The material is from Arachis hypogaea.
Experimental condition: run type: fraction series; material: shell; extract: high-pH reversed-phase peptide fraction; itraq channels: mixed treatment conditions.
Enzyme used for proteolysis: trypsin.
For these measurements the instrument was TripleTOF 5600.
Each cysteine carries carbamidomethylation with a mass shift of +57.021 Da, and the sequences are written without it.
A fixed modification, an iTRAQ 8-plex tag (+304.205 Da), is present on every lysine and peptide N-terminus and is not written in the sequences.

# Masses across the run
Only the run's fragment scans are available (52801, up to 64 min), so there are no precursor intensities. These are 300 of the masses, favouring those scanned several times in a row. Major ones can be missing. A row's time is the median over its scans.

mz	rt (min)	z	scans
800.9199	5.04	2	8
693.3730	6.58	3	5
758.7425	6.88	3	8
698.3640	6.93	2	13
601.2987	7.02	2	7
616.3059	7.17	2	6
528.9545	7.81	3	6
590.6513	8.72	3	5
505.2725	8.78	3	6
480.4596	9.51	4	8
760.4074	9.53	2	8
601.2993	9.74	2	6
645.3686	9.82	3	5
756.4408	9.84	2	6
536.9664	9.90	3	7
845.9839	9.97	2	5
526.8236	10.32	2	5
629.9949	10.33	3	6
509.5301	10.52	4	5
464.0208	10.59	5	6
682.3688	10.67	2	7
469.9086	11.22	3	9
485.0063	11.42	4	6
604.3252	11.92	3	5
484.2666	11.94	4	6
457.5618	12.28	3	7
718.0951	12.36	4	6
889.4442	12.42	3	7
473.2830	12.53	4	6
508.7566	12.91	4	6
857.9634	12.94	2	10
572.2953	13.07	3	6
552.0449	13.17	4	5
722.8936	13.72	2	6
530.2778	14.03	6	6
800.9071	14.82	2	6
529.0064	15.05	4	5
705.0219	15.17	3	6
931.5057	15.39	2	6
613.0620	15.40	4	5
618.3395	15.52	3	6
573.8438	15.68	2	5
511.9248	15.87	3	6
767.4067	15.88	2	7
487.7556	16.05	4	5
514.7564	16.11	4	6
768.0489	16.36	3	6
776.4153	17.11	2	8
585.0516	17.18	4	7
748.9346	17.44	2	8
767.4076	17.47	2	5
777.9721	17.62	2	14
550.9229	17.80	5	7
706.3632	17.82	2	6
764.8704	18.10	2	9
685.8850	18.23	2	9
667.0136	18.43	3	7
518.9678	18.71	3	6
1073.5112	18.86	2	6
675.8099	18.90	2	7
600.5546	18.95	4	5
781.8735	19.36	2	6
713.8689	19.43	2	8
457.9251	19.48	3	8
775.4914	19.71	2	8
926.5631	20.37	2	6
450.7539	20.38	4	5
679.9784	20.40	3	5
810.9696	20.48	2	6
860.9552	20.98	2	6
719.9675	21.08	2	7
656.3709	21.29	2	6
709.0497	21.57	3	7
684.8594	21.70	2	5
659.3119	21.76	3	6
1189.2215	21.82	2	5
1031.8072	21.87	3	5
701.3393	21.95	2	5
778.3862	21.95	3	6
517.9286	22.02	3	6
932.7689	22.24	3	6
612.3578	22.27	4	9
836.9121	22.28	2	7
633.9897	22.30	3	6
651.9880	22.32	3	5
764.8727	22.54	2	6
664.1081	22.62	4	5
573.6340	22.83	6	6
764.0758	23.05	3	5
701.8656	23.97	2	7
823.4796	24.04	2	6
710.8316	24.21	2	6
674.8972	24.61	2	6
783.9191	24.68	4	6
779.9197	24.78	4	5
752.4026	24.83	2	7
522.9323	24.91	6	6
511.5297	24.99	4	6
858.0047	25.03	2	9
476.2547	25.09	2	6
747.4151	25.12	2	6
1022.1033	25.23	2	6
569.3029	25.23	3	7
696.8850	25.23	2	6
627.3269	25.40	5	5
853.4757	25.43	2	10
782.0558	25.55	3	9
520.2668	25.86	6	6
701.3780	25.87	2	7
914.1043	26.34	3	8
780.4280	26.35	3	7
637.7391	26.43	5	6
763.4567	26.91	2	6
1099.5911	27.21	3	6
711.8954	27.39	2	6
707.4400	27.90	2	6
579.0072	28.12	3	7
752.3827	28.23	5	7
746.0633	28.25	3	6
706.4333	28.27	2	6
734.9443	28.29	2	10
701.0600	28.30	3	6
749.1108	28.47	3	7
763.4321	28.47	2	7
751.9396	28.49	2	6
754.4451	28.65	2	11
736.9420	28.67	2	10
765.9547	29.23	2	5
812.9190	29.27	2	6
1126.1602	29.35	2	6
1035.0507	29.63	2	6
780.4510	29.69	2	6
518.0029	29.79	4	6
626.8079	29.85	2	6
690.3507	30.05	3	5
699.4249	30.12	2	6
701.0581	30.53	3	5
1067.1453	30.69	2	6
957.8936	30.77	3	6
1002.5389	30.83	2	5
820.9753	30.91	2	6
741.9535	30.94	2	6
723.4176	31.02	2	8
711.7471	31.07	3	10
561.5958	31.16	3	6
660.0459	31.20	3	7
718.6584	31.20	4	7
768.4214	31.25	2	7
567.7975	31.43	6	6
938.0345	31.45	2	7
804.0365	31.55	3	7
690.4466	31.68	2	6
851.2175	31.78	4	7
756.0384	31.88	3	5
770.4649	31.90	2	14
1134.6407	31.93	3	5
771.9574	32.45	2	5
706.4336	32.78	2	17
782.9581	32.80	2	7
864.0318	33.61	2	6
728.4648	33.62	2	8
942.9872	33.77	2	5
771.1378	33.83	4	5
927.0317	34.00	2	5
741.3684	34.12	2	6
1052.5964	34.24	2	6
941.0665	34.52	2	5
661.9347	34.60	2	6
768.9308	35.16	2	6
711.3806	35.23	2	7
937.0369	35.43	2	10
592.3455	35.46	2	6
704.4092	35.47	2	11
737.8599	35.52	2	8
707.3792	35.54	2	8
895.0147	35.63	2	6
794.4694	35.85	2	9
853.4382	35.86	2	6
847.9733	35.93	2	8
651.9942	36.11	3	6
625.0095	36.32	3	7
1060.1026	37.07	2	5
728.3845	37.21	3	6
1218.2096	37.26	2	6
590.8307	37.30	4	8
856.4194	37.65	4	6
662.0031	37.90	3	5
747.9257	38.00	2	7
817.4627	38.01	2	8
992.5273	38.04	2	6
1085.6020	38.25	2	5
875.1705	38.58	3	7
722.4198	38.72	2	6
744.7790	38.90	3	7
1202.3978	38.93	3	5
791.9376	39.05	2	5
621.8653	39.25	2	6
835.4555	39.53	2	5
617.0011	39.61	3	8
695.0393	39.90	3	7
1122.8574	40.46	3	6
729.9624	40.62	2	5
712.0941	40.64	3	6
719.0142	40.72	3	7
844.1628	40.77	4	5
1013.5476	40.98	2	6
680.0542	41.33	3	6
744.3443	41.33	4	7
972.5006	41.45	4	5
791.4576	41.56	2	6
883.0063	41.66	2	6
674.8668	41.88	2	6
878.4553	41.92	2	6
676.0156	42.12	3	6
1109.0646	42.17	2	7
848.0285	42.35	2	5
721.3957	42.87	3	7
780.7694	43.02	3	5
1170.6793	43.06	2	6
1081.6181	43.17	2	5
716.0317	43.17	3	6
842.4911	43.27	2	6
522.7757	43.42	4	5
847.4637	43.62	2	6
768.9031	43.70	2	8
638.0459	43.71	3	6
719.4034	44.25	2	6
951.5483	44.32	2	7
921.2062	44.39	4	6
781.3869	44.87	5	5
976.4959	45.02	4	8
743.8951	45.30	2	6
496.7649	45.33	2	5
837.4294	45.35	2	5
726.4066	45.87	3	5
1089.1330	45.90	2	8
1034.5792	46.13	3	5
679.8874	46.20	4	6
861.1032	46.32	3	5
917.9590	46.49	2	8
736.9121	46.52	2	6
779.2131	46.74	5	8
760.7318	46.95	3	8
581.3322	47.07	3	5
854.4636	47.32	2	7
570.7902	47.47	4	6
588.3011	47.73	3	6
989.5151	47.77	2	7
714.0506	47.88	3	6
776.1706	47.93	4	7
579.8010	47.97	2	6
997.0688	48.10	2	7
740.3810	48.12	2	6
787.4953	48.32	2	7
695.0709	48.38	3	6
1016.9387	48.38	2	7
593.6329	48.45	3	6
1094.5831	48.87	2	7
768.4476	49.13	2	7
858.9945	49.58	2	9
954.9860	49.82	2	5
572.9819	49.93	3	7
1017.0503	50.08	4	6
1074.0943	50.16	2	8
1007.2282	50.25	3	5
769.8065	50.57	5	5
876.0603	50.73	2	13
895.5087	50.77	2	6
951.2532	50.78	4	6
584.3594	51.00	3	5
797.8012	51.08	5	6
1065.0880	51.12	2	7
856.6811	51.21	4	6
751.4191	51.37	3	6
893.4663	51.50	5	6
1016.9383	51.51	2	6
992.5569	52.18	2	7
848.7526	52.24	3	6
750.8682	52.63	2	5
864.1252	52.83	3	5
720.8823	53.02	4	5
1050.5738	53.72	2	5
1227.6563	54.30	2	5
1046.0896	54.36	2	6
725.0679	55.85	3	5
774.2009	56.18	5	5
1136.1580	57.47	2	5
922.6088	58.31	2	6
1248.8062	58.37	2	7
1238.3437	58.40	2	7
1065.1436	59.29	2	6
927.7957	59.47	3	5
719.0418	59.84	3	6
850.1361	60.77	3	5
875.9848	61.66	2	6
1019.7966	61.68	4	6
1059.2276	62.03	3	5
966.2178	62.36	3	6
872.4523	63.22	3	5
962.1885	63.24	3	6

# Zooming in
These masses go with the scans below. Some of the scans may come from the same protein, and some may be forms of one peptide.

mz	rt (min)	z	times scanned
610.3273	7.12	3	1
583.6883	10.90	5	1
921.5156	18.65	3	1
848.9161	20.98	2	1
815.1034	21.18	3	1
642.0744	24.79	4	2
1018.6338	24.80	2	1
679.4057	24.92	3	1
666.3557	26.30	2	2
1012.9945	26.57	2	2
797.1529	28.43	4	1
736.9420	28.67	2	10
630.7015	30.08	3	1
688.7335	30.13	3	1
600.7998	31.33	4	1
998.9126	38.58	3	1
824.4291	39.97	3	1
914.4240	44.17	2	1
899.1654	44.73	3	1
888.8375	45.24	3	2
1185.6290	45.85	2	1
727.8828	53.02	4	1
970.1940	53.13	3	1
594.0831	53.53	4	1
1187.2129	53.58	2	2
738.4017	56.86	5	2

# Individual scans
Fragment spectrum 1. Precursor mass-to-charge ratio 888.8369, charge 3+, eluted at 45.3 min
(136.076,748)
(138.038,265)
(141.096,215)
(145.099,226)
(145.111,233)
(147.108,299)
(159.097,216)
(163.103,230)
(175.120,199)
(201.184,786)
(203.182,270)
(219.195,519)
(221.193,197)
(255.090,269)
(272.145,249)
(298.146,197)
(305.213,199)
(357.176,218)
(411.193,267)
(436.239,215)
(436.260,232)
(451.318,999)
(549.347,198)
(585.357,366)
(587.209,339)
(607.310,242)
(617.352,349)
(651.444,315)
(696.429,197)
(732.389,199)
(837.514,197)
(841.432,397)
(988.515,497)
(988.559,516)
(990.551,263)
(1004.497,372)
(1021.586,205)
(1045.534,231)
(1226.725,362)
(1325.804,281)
Interpreted peaks:
175.120  y1
305.213  intact tag
585.357  b5²⁺
617.352  y5
732.389  y6
841.432  y15²⁺
1045.534  y9
1226.725  b6
1325.804  b7
Proposed sequence: KFVADGVFFAELN(+0.98)EVLTR, likely

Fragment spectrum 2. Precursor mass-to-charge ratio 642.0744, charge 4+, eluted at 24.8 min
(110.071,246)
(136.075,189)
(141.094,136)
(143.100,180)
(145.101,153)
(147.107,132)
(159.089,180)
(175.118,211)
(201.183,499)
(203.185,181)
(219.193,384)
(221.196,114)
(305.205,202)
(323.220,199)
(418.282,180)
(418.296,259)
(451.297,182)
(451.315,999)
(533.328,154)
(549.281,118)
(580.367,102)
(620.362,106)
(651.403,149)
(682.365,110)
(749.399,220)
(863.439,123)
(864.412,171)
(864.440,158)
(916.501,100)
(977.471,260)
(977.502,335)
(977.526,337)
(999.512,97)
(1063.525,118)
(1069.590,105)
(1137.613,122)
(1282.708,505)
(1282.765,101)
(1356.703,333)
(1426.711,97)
Interpreted peaks:
110.071  imm H
136.075  imm Y
451.315  y1
580.367  y2
651.403  y3
682.365  b3
916.501  b5
999.512  b6-H2O
1426.711  b9
Proposed sequence: TEFPHTVYFMAGTQAEK, very likely

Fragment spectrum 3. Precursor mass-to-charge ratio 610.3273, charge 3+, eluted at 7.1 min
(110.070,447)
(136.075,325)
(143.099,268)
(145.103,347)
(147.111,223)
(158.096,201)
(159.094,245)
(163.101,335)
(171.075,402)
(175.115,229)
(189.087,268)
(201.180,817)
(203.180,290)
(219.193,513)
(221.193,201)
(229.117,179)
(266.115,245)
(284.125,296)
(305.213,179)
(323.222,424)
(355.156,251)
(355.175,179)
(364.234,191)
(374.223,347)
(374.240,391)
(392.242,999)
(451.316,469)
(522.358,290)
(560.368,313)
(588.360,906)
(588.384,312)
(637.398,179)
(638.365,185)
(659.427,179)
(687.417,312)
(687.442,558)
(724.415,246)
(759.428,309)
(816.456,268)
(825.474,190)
Interpreted peaks:
305.213  intact tag
392.242  b1
451.316  y1
522.358  y2
560.368  a3
588.360  b3
687.442  b4
724.415  y4
825.474  y5
Proposed sequence: SPVVETSTSDAK, near certain

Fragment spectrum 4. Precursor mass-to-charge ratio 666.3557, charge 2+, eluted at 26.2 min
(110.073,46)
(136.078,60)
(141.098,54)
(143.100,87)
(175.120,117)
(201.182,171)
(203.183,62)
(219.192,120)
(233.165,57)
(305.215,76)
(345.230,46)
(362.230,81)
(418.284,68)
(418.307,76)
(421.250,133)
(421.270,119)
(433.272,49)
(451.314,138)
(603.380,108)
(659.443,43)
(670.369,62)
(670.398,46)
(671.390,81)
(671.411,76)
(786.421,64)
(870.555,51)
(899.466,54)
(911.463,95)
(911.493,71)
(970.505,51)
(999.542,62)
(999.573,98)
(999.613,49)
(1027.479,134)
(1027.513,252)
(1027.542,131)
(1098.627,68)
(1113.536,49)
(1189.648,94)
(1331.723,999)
Interpreted peaks:
136.078  imm Y
175.120  y1
305.215  intact tag
362.230  b1
421.250  y3
433.272  b2
899.466  y7
911.463  b6
970.505  y8
1331.723  prec
Proposed sequence: GASYLDFVR, very likely

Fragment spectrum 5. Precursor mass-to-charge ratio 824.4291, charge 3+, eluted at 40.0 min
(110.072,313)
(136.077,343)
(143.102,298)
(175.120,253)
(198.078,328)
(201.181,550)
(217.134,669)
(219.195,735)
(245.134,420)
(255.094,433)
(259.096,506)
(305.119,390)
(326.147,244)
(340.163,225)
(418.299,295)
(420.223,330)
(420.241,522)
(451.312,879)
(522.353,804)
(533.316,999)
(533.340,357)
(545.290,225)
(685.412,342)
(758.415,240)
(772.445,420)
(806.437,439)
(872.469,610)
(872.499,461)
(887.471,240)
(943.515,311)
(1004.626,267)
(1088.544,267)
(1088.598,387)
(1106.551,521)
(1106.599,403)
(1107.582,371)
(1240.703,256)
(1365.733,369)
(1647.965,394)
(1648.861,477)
Interpreted peaks:
136.077  imm Y
420.241  b1
451.312  y1
522.353  y2
533.316  b2
685.412  y3
772.445  y4
872.469  b6
887.471  y5
1088.544  b8-H2O
1106.551  b8
Proposed sequence: DLPAGNFSPFFSDSYAK, near certain

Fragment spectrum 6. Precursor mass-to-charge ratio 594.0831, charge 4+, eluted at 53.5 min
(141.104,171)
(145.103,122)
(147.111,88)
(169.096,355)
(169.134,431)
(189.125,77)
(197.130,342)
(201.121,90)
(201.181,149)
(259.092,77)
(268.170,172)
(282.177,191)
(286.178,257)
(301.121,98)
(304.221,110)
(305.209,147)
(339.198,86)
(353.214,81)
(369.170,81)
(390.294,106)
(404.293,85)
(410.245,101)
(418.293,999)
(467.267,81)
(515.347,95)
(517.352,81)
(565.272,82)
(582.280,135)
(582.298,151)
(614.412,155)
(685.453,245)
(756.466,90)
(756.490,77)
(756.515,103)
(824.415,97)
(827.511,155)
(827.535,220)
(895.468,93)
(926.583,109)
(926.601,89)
Interpreted peaks:
189.125  y2
286.178  y3
418.293  b1
515.347  b2
614.412  b3
685.453  b4
756.490  b5
827.535  b6
926.601  b7
Proposed sequence: IPVAAAVPALANDIEAPAVPVA, very likely

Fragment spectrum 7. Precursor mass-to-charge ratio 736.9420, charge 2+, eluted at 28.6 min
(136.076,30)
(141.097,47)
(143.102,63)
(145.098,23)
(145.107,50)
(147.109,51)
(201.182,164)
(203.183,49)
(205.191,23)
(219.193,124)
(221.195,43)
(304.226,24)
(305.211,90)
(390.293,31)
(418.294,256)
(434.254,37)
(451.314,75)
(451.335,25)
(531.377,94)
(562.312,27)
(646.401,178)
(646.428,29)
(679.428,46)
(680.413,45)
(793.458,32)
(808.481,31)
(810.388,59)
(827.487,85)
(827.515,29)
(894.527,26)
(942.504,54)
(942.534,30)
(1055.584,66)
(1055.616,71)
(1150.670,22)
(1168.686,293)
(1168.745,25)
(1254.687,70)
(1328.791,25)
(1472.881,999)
Interpreted peaks:
305.211  intact tag
390.293  a1
418.294  b1
451.314  y1
531.377  b2
646.401  b3
680.413  y3
793.458  b4
827.487  y4
894.527  b5
942.504  y5
1055.616  y6
1472.881  prec
Proposed sequence: LLDFTQK, near certain

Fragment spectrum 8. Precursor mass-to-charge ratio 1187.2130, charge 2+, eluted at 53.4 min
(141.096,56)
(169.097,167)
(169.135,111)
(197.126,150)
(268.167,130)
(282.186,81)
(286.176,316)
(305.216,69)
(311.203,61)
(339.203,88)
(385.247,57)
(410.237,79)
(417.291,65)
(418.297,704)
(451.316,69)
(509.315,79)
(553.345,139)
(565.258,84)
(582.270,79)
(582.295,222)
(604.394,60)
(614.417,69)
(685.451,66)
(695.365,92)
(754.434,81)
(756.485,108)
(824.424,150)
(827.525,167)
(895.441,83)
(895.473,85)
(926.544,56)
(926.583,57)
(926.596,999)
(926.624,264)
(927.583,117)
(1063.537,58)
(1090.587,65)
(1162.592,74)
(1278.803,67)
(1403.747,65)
The same neutral mass as scan 6, in a different charge state and at about the same time. Recurring here: scan 6's b1, b3, b4, b5, b6, b7 and y3.
Interpreted peaks:
169.097  int(PA)
197.126  int(PV)
268.167  y3-H2O
286.176  y3
339.203  int(PVAA)
385.247  y4
410.237  int(PVAAA)
418.297  b1
553.345  y6
614.417  b3
685.451  b4
756.485  b5
827.525  b6
926.596  b7
1278.803  b11
Proposed sequence: IPVAAAVPALANDIEAPAVPVA, very likely

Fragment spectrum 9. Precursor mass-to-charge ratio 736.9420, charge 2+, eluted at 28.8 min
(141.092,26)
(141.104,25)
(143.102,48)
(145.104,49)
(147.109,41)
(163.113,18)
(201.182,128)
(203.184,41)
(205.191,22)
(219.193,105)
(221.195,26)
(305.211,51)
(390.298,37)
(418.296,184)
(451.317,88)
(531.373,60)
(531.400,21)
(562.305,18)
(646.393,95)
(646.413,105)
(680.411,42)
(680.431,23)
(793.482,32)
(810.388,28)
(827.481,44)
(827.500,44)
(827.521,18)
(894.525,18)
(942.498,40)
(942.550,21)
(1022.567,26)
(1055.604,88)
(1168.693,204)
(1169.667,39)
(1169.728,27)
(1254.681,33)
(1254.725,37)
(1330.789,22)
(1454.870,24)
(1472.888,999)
The same precursor as scan 7 and at about the same time. The peaks in common include that scan's b1, b2, b3, b5, y1, y4 and y6.
Interpreted peaks:
305.211  intact tag
390.298  a1
418.296  b1
451.317  y1
531.373  b2
646.413  b3
680.431  y3
793.482  b4
827.500  y4
894.525  b5
1022.567  b6
1055.604  y6
1472.888  prec
Proposed sequence: LLDFTQK, near certain

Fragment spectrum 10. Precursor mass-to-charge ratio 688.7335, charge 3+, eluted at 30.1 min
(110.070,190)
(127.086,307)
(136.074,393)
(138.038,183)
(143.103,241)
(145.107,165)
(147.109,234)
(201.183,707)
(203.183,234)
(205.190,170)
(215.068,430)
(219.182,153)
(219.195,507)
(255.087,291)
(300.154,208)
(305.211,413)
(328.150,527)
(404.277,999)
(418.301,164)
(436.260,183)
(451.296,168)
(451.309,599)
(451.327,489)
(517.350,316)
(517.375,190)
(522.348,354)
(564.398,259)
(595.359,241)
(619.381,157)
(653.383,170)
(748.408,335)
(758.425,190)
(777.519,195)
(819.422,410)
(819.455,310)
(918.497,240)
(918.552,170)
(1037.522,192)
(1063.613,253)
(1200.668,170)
Interpreted peaks: no ion series assigned
Proposed sequence: unassigned

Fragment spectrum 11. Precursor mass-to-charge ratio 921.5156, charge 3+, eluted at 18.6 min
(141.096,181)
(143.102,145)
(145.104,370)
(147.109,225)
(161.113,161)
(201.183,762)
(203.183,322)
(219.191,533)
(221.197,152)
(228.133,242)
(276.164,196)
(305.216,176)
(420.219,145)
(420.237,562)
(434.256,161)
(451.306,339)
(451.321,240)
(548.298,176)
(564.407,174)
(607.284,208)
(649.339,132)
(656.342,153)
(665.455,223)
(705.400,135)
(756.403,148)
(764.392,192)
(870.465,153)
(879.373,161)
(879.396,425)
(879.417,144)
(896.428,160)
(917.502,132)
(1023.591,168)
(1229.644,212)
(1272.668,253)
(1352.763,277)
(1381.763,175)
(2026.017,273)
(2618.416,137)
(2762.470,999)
Interpreted peaks:
420.237  b1
451.321  y1
548.298  b2
564.407  y2
649.339  b3
656.342  b6²⁺
665.455  y3
705.400  y14³⁺
756.403  b8²⁺
870.465  b10²⁺
879.396  b5
1023.591  y7
1352.763  y10
1381.763  prec²⁺
Proposed sequence: DQTDDKVTVESAEATLK, near certain

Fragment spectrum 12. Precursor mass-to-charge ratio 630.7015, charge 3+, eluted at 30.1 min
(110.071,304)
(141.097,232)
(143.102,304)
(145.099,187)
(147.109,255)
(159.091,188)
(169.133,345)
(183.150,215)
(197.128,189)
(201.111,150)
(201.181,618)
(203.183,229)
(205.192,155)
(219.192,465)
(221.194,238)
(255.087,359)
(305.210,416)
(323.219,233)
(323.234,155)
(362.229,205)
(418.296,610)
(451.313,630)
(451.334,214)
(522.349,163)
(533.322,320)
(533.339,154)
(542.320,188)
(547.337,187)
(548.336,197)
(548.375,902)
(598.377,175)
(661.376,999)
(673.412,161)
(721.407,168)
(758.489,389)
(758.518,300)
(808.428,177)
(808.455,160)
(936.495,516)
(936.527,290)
Interpreted peaks:
305.210  intact tag
418.296  b1
451.313  y1
533.339  y7-NH3²⁺
547.337  b2
548.375  y2
661.376  b3
758.518  y4
808.455  b4
936.495  b5
Proposed sequence: IENFQPVPLPK, near certain

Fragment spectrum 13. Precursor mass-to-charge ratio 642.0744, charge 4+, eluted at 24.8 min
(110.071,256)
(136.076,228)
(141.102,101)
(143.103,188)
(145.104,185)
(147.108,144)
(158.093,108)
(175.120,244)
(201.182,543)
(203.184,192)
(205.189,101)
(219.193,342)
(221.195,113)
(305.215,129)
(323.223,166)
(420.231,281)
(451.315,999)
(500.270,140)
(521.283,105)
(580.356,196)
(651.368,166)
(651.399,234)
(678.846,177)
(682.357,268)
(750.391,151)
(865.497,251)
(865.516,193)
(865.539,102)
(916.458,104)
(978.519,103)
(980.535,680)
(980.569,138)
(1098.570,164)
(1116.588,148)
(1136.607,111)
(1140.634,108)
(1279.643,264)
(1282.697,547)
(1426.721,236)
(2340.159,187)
Same precursor as scan 2 and at about the same time. Shared peaks include that scan's b9, y1, y2 and y3.
Interpreted peaks:
110.071  imm H
136.076  imm Y
451.315  y1
580.356  y2
651.399  y3
1098.570  b7-H2O
1116.588  b7
1279.643  b8
1426.721  b9
Proposed sequence: TEFPHTVYFMAGTQAEK, very likely

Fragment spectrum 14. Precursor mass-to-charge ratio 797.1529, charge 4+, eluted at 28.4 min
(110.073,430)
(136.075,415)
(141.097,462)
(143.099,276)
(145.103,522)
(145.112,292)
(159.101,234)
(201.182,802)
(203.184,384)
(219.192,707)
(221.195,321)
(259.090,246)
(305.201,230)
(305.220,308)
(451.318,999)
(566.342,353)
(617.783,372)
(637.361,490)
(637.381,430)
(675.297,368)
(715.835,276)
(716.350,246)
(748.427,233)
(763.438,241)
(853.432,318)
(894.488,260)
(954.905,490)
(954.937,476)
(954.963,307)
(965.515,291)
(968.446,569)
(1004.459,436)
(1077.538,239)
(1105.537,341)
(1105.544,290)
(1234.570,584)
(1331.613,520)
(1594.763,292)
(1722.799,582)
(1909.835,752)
Interpreted peaks:
110.073  imm H
136.075  imm Y
451.318  y1
566.342  y2
617.783  b8²⁺
637.381  y3
675.297  int(PVYEGE)
715.835  b10²⁺
748.427  y4-NH3
853.432  b5
894.488  y5
954.937  b14²⁺
965.515  y6
968.446  b6
1004.459  b15²⁺
1105.537  b7
1234.570  b8
1331.613  b9
1722.799  b12
Proposed sequence: TGNFEDHEPVYEGEVVLAEQADK at M+1, near certain

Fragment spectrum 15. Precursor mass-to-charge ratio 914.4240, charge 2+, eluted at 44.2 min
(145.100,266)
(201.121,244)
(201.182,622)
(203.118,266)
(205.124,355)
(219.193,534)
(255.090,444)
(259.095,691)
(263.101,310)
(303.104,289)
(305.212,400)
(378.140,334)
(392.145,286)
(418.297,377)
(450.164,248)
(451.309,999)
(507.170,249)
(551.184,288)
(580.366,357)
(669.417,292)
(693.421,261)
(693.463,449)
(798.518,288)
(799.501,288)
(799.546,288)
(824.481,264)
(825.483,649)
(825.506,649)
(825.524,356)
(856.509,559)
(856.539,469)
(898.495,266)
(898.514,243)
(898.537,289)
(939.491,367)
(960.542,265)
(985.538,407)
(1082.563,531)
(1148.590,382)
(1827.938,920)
Interpreted peaks: no ion series assigned
Proposed sequence: no reliable match

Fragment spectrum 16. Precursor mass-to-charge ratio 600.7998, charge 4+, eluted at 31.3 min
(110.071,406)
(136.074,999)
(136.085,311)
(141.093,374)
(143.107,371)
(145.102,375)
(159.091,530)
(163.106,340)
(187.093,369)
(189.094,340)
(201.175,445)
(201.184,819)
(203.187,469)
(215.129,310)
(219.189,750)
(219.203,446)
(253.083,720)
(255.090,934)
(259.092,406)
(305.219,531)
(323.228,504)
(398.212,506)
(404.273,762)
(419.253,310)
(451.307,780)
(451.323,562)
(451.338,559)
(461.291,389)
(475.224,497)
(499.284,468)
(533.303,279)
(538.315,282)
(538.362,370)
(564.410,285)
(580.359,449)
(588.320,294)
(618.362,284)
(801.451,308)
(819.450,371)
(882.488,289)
Interpreted peaks: no ion series assigned
Proposed sequence: unassigned

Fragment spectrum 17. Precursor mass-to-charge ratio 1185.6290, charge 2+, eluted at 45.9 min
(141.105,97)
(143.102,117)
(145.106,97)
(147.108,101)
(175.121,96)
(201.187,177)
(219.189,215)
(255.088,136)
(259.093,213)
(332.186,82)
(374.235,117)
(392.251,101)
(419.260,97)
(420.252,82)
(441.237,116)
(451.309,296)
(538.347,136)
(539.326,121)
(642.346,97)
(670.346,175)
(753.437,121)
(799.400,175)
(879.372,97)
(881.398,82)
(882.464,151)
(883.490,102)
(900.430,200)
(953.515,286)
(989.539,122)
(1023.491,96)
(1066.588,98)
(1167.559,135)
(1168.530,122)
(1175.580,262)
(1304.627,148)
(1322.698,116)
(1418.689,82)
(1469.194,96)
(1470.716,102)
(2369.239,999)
Interpreted peaks:
392.251  b1
451.309  y1
538.347  y2
642.346  a3
670.346  b3
753.437  y4
799.400  b4
882.464  y5
900.430  b5
953.515  y6
1066.588  y7
1175.580  b7
1304.627  b8
1470.716  b10-H2O
Proposed sequence: SFMETFQEIAESQSK, near certain

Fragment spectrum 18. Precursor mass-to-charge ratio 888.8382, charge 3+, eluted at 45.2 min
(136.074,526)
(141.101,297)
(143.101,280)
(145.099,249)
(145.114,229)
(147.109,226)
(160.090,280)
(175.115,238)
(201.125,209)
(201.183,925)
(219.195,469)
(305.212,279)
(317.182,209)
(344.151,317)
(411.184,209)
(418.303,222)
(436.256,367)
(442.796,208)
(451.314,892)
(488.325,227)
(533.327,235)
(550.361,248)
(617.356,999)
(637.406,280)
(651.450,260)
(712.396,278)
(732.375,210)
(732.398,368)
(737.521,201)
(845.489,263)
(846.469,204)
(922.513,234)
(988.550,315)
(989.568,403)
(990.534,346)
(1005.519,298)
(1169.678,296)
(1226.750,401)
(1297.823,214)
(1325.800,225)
Interpreted peaks:
344.151  int(N(+0.98)EV)
442.796  b2²⁺
488.325  y4
617.356  y5
732.398  y6
737.521  b1
845.489  y7
1226.750  b6
1297.823  a7
1325.800  b7
Proposed sequence: KFVADGVFFAELN(+0.98)EVLTR, likely

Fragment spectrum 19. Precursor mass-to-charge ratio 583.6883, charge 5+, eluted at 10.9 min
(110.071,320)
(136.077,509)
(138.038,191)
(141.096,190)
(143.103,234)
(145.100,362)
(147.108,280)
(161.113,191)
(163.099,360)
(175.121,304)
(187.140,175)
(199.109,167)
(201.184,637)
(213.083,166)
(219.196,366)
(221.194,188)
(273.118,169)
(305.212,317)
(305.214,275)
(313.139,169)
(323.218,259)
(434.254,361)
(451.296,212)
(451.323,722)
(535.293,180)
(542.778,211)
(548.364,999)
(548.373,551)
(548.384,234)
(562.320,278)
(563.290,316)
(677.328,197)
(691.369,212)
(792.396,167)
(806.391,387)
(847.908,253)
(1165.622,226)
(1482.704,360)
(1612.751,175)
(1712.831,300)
Interpreted peaks:
136.077  imm Y
305.212  intact tag
434.254  b1
451.323  y1
535.293  a2
542.778  b6²⁺
548.373  y2
563.290  b2
806.391  b11²⁺
847.908  b12-H2O²⁺
1712.831  b12
Proposed sequence: EEYTTRPATEETINDPTNPK, very likely

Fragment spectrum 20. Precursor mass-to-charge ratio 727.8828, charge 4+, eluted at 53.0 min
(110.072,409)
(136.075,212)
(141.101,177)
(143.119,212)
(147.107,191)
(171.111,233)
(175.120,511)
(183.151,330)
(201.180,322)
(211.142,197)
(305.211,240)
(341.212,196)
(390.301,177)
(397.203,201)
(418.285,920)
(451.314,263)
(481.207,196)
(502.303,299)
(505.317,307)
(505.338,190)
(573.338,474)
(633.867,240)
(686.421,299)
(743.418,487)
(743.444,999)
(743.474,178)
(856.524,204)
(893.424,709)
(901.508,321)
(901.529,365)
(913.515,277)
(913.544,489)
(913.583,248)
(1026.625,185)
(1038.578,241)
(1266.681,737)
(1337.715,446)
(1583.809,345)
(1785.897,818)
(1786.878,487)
Interpreted peaks:
110.072  imm H
143.119  int(LG-CO)
171.111  int(LG)
175.120  y1
183.151  int(PL-CO)
211.142  int(PL)
305.211  intact tag
390.301  a1
481.207  int(DHLD)
502.303  y4
505.338  b2
573.338  y5
686.421  y6
743.444  y7
856.524  y8
893.424  b14²⁺
901.529  b6
913.544  y9
1026.625  y10
1038.578  b7
1266.681  b9
1337.715  b10
1583.809  b12
1785.897  b14
Proposed sequence: ISPAIDHLDAMDSDPLGLGLAVVER, near certain

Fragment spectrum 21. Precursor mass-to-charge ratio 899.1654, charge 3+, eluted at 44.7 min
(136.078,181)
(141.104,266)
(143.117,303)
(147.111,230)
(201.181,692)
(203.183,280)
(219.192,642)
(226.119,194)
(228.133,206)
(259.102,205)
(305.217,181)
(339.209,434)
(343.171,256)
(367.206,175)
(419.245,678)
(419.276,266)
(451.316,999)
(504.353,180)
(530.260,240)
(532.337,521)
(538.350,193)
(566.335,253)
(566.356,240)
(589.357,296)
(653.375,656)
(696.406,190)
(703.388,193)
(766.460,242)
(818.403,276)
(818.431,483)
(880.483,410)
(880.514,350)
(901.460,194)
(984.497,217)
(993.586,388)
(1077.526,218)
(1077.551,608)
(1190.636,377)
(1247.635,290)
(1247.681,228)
Interpreted peaks:
228.133  int(LN)
451.316  y1
504.353  a2
532.337  b2
566.335  y2
589.357  b3
653.375  y3
766.460  y4
818.431  b5
880.483  y14-NH3²⁺
880.514  y5
901.460  b6-H2O
993.586  y6
1077.551  b8
1190.636  b9
1247.635  b10
Proposed sequence: NIGNDTTGLGLNDILNLSDK, near certain

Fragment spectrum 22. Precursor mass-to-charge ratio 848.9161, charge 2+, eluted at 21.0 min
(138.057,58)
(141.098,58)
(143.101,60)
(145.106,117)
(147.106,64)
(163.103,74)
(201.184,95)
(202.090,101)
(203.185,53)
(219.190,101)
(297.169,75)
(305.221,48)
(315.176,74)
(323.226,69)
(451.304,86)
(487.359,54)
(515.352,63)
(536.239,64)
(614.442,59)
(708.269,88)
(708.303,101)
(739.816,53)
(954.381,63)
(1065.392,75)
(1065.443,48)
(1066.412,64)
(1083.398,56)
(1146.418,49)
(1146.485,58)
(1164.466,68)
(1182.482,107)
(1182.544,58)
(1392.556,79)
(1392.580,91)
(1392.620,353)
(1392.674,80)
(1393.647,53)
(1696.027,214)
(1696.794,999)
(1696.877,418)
Interpreted peaks:
487.359  a2
515.352  b2
536.239  y4
708.303  y6
954.381  y8
1065.392  y9-H2O
1083.398  y9
1164.466  y10-H2O
1182.482  y10
Proposed sequence: PIVEMDGDEMTR, likely

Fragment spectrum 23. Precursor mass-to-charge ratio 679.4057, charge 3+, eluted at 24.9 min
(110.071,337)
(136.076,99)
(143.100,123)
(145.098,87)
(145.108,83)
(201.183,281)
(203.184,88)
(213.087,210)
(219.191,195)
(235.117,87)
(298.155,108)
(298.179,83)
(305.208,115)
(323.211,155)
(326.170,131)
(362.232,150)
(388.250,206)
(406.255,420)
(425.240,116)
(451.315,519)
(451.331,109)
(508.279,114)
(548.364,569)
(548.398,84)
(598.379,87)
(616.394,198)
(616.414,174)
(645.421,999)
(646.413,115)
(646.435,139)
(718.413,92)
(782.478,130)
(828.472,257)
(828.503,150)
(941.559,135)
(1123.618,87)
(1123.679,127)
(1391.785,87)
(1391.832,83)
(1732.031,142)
Interpreted peaks:
110.071  imm H
213.087  int(PD)
235.117  int(HP)
305.208  intact tag
323.211  y3²⁺
326.170  int(LPD)
406.255  b1
425.240  int(PDIV)
451.315  y1
548.364  y2
598.379  b3-H2O
616.394  b3
645.421  y3
782.478  y4
828.472  b5
941.559  b6
1123.679  b8-H2O
1391.832  b10
Proposed sequence: TPLPDIVTIHPPK, near certain

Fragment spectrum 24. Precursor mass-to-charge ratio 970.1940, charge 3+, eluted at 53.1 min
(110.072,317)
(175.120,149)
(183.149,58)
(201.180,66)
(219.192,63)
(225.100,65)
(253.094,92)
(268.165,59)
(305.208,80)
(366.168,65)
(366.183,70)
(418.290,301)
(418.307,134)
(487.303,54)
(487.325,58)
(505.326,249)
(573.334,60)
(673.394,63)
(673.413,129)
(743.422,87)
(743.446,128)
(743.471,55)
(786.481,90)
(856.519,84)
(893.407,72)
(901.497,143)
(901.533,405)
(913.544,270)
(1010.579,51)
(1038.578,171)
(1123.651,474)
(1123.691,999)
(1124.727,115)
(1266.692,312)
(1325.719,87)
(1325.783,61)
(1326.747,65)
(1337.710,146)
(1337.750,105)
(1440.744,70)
Same neutral mass as scan 20, at another charge and at about the same time. Recurring here: that scan's b6, b7, b9, y1, y5, y7, y8 and y9.
Interpreted peaks:
110.072  imm H
175.120  y1
253.094  int(DH)
268.165  int(PLG)
305.208  intact tag
418.290  b1
487.325  b2-H2O
505.326  b2
573.334  y5
673.413  b4
743.446  y7
856.519  y8
901.533  b6
913.544  y9
1038.578  b7
1123.691  y11
1266.692  b9
1325.719  y13
1337.750  b10
1440.744  y14
Proposed sequence: ISPAIDHLDAMDSDPLGLGLAVVER, near certain

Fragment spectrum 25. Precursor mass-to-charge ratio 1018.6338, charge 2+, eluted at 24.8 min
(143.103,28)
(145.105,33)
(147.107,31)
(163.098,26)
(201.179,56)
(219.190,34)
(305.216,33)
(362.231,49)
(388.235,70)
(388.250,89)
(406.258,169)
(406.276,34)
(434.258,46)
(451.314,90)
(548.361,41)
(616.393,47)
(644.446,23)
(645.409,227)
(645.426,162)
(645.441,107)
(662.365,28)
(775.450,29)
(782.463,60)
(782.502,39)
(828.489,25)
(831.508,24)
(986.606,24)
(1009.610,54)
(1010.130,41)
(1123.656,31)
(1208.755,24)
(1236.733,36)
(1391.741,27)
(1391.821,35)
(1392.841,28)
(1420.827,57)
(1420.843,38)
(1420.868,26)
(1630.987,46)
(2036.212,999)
Same neutral mass as scan 23, in a different charge state and at about the same time. Shared peaks include scan 23's b1, b3, b5, b10, y1, y2 and y3.
Interpreted peaks:
406.258  b1
451.314  y1
548.361  y2
616.393  b3
645.426  y3
828.489  b5
1009.610  prec-H2O²⁺
1123.656  b8-H2O
1208.755  y8
1236.733  b9-H2O
1391.821  b10
1420.843  y10
1630.987  y12
Proposed sequence: TPLPDIVTIHPPK, near certain

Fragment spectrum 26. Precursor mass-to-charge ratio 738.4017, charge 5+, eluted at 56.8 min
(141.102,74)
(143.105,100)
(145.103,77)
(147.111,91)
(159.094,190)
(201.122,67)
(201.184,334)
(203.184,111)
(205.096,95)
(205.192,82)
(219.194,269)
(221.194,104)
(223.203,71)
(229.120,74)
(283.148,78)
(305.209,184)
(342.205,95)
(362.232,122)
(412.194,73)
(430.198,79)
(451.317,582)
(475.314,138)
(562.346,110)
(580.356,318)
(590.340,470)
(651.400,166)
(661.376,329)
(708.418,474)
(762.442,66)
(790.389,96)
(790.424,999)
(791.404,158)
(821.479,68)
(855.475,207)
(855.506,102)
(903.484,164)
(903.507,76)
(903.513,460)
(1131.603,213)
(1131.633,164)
Interpreted peaks: no ion series assigned
Proposed sequence: unassigned

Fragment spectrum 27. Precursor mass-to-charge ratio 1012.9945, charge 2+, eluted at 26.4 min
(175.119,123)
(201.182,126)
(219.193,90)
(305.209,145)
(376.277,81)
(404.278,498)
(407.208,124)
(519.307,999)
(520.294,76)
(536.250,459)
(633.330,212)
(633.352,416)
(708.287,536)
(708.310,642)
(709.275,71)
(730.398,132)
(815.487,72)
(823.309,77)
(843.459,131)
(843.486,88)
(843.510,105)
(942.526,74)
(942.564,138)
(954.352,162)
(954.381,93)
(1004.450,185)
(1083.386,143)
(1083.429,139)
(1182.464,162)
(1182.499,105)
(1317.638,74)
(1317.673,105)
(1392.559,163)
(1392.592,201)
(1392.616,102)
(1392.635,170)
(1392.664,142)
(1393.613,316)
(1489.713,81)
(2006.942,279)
Interpreted peaks:
175.119  y1
404.278  b1
407.208  y3
519.307  b2
536.250  y4
633.352  b3
708.287  y6
730.398  b4
815.487  a5
823.309  y7
843.486  b5
942.564  b6
954.352  y8
1004.450  prec-NH3²⁺
1083.429  y9
1182.464  y10
1317.673  b9
1392.616  y12
1489.713  b11
Proposed sequence: VDNPIVEMDGDEMTR, near certain

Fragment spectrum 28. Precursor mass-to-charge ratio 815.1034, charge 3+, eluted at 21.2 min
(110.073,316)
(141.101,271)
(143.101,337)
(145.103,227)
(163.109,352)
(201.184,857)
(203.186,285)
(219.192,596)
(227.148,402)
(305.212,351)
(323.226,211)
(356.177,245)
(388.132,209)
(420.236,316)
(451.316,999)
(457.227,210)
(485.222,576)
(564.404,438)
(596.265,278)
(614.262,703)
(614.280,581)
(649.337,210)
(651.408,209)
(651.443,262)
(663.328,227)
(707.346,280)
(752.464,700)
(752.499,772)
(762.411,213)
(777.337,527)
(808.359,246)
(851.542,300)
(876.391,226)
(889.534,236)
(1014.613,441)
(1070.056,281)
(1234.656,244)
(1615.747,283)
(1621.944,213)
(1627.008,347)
Interpreted peaks:
305.212  intact tag
420.236  b1
451.316  y1
564.404  y2
707.346  b4
1621.944  y12
Proposed sequence: DATDDRVTIESAEATLK, very likely

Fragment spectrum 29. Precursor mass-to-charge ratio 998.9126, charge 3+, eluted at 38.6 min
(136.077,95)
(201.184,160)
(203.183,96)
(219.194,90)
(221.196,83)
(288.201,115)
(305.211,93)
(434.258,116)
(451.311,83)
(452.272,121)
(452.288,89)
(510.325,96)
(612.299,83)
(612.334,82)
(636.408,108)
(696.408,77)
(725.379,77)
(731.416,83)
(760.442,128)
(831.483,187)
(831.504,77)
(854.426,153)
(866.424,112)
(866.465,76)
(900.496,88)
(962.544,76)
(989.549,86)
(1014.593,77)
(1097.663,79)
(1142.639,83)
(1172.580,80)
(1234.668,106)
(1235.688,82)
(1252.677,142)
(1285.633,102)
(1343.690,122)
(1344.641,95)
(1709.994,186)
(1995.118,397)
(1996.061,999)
Interpreted peaks:
305.211  intact tag
434.258  b1
451.311  y1
636.408  y3
760.442  b4
831.483  b5
1014.593  y6
1709.994  y12
Proposed sequence: ELVNAPEDLPPQLLFIHQGQK, very likely

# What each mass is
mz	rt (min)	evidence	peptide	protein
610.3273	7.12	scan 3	SPVVETSTSDAK	HP domain-containing protein (A0A445CLM5)
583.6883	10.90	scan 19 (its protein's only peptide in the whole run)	EEYTTRPATEETINDPTNPK	4-alpha-glucanotransferase (A0A444YQ95) (rests on one peptide)
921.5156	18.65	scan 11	DQTDDKVTVESAEATLK	Isocitrate dehydrogenase [NADP] (A0A444YCA5)
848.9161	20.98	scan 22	PIVEMDGDEMTR (uncertain)	Isocitrate dehydrogenase [NADP] (A0A444YCA5), if the peptide is right
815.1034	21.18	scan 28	DATDDRVTIESAEATLK	a variant or close relative of Isocitrate dehydrogenase [NADP] (A0A444YCA5)
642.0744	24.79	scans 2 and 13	TEFPHTVYFMAGTQAEK	Histone-binding protein RBBP4-like N-terminal domain-containing protein (A0A445ACE3)
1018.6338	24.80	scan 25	TPLPDIVTIHPPK	40S ribosomal protein S3 (A0A0A6ZDX8)
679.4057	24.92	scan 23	TPLPDIVTIHPPK	40S ribosomal protein S3 (A0A0A6ZDX8)
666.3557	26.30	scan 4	GASYLDFVR	Auxin transport protein BIG (A0A444WN27)
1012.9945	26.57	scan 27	VDNPIVEMDGDEMTR	Isocitrate dehydrogenase [NADP] (A0A444YCA5)
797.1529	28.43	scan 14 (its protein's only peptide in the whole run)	TGNFEDHEPVYEGEVVLAEQADK at M+1	MINDY deubiquitinase domain-containing protein (A0A444Z918) (rests on one peptide)
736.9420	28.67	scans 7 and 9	LLDFTQK	Isocitrate dehydrogenase [NADP] (A0A444YCA5)
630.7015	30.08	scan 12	IENFQPVPLPK	HP domain-containing protein (A0A445CLM5)
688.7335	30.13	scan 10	unknown	-
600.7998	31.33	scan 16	unknown	-
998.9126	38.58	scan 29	ELVNAPEDLPPQLLFIHQGQK	Histone-binding protein RBBP4-like N-terminal domain-containing protein (A0A445ACE3)
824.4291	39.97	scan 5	DLPAGNFSPFFSDSYAK	Auxin transport protein BIG (A0A444WN27)
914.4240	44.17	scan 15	unknown	-
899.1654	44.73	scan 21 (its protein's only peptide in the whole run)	NIGNDTTGLGLNDILNLSDK	Uncharacterized protein (A0A444YJA2) (rests on one peptide)
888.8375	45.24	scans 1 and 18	KFVADGVFFAELN(+0.98)EVLTR (uncertain)	40S ribosomal protein S3 (A0A0A6ZDX8), if the peptide is right
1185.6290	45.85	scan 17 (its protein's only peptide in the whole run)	SFMETFQEIAESQSK	RanBD1 domain-containing protein (A0A444YWY8) (rests on one peptide)
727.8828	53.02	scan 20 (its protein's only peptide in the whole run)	ISPAIDHLDAMDSDPLGLGLAVVER	NADH:flavin oxidoreductase/NADH oxidase N-terminal domain-containing protein (A0A444WMX5) (rests on one peptide)
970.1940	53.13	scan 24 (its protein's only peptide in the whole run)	ISPAIDHLDAMDSDPLGLGLAVVER	NADH:flavin oxidoreductase/NADH oxidase N-terminal domain-containing protein (A0A444WMX5) (rests on one peptide)
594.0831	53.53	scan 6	IPVAAAVPALANDIEAPAVPVA	40S ribosomal protein S3 (A0A0A6ZDX8)
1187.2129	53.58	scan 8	IPVAAAVPALANDIEAPAVPVA	40S ribosomal protein S3 (A0A0A6ZDX8)
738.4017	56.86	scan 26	unknown	-

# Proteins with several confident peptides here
- Scans 2, 13 and 29: 2 peptides of Histone-binding protein RBBP4-like N-terminal domain-containing protein (Ahy_B02g057506, A0A445ACE3). These scans cover residues 83-99 and 400-420 of its 480 residues.
- Scans 3 and 12: 2 peptides of HP domain-containing protein (Ahy_A06g026783, A0A445CLM5). These scans cover residues 11-21 and 844-855 of its 967 residues.
- Scans 4 and 5: 2 peptides of Auxin transport protein BIG (Ahy_Scaffold8g108391, A0A444WN27). These scans cover residues 2925-2941 and 3875-3883 of its 5115 residues.
- Scans 6, 8, 23 and 25: 2 peptides of 40S ribosomal protein S3 (Ahy_A01g001693, A0A0A6ZDX8). These scans cover residues 203-215 and 223-244 of its 244 residues. Scans 1 and 18 may belong here too.
- Scans 7, 9, 11, 27 and 28: 4 peptides of Isocitrate dehydrogenase [NADP] (Ahy_A07g032256, A0A444YCA5) or of its close relatives. Scan 22 may belong here too.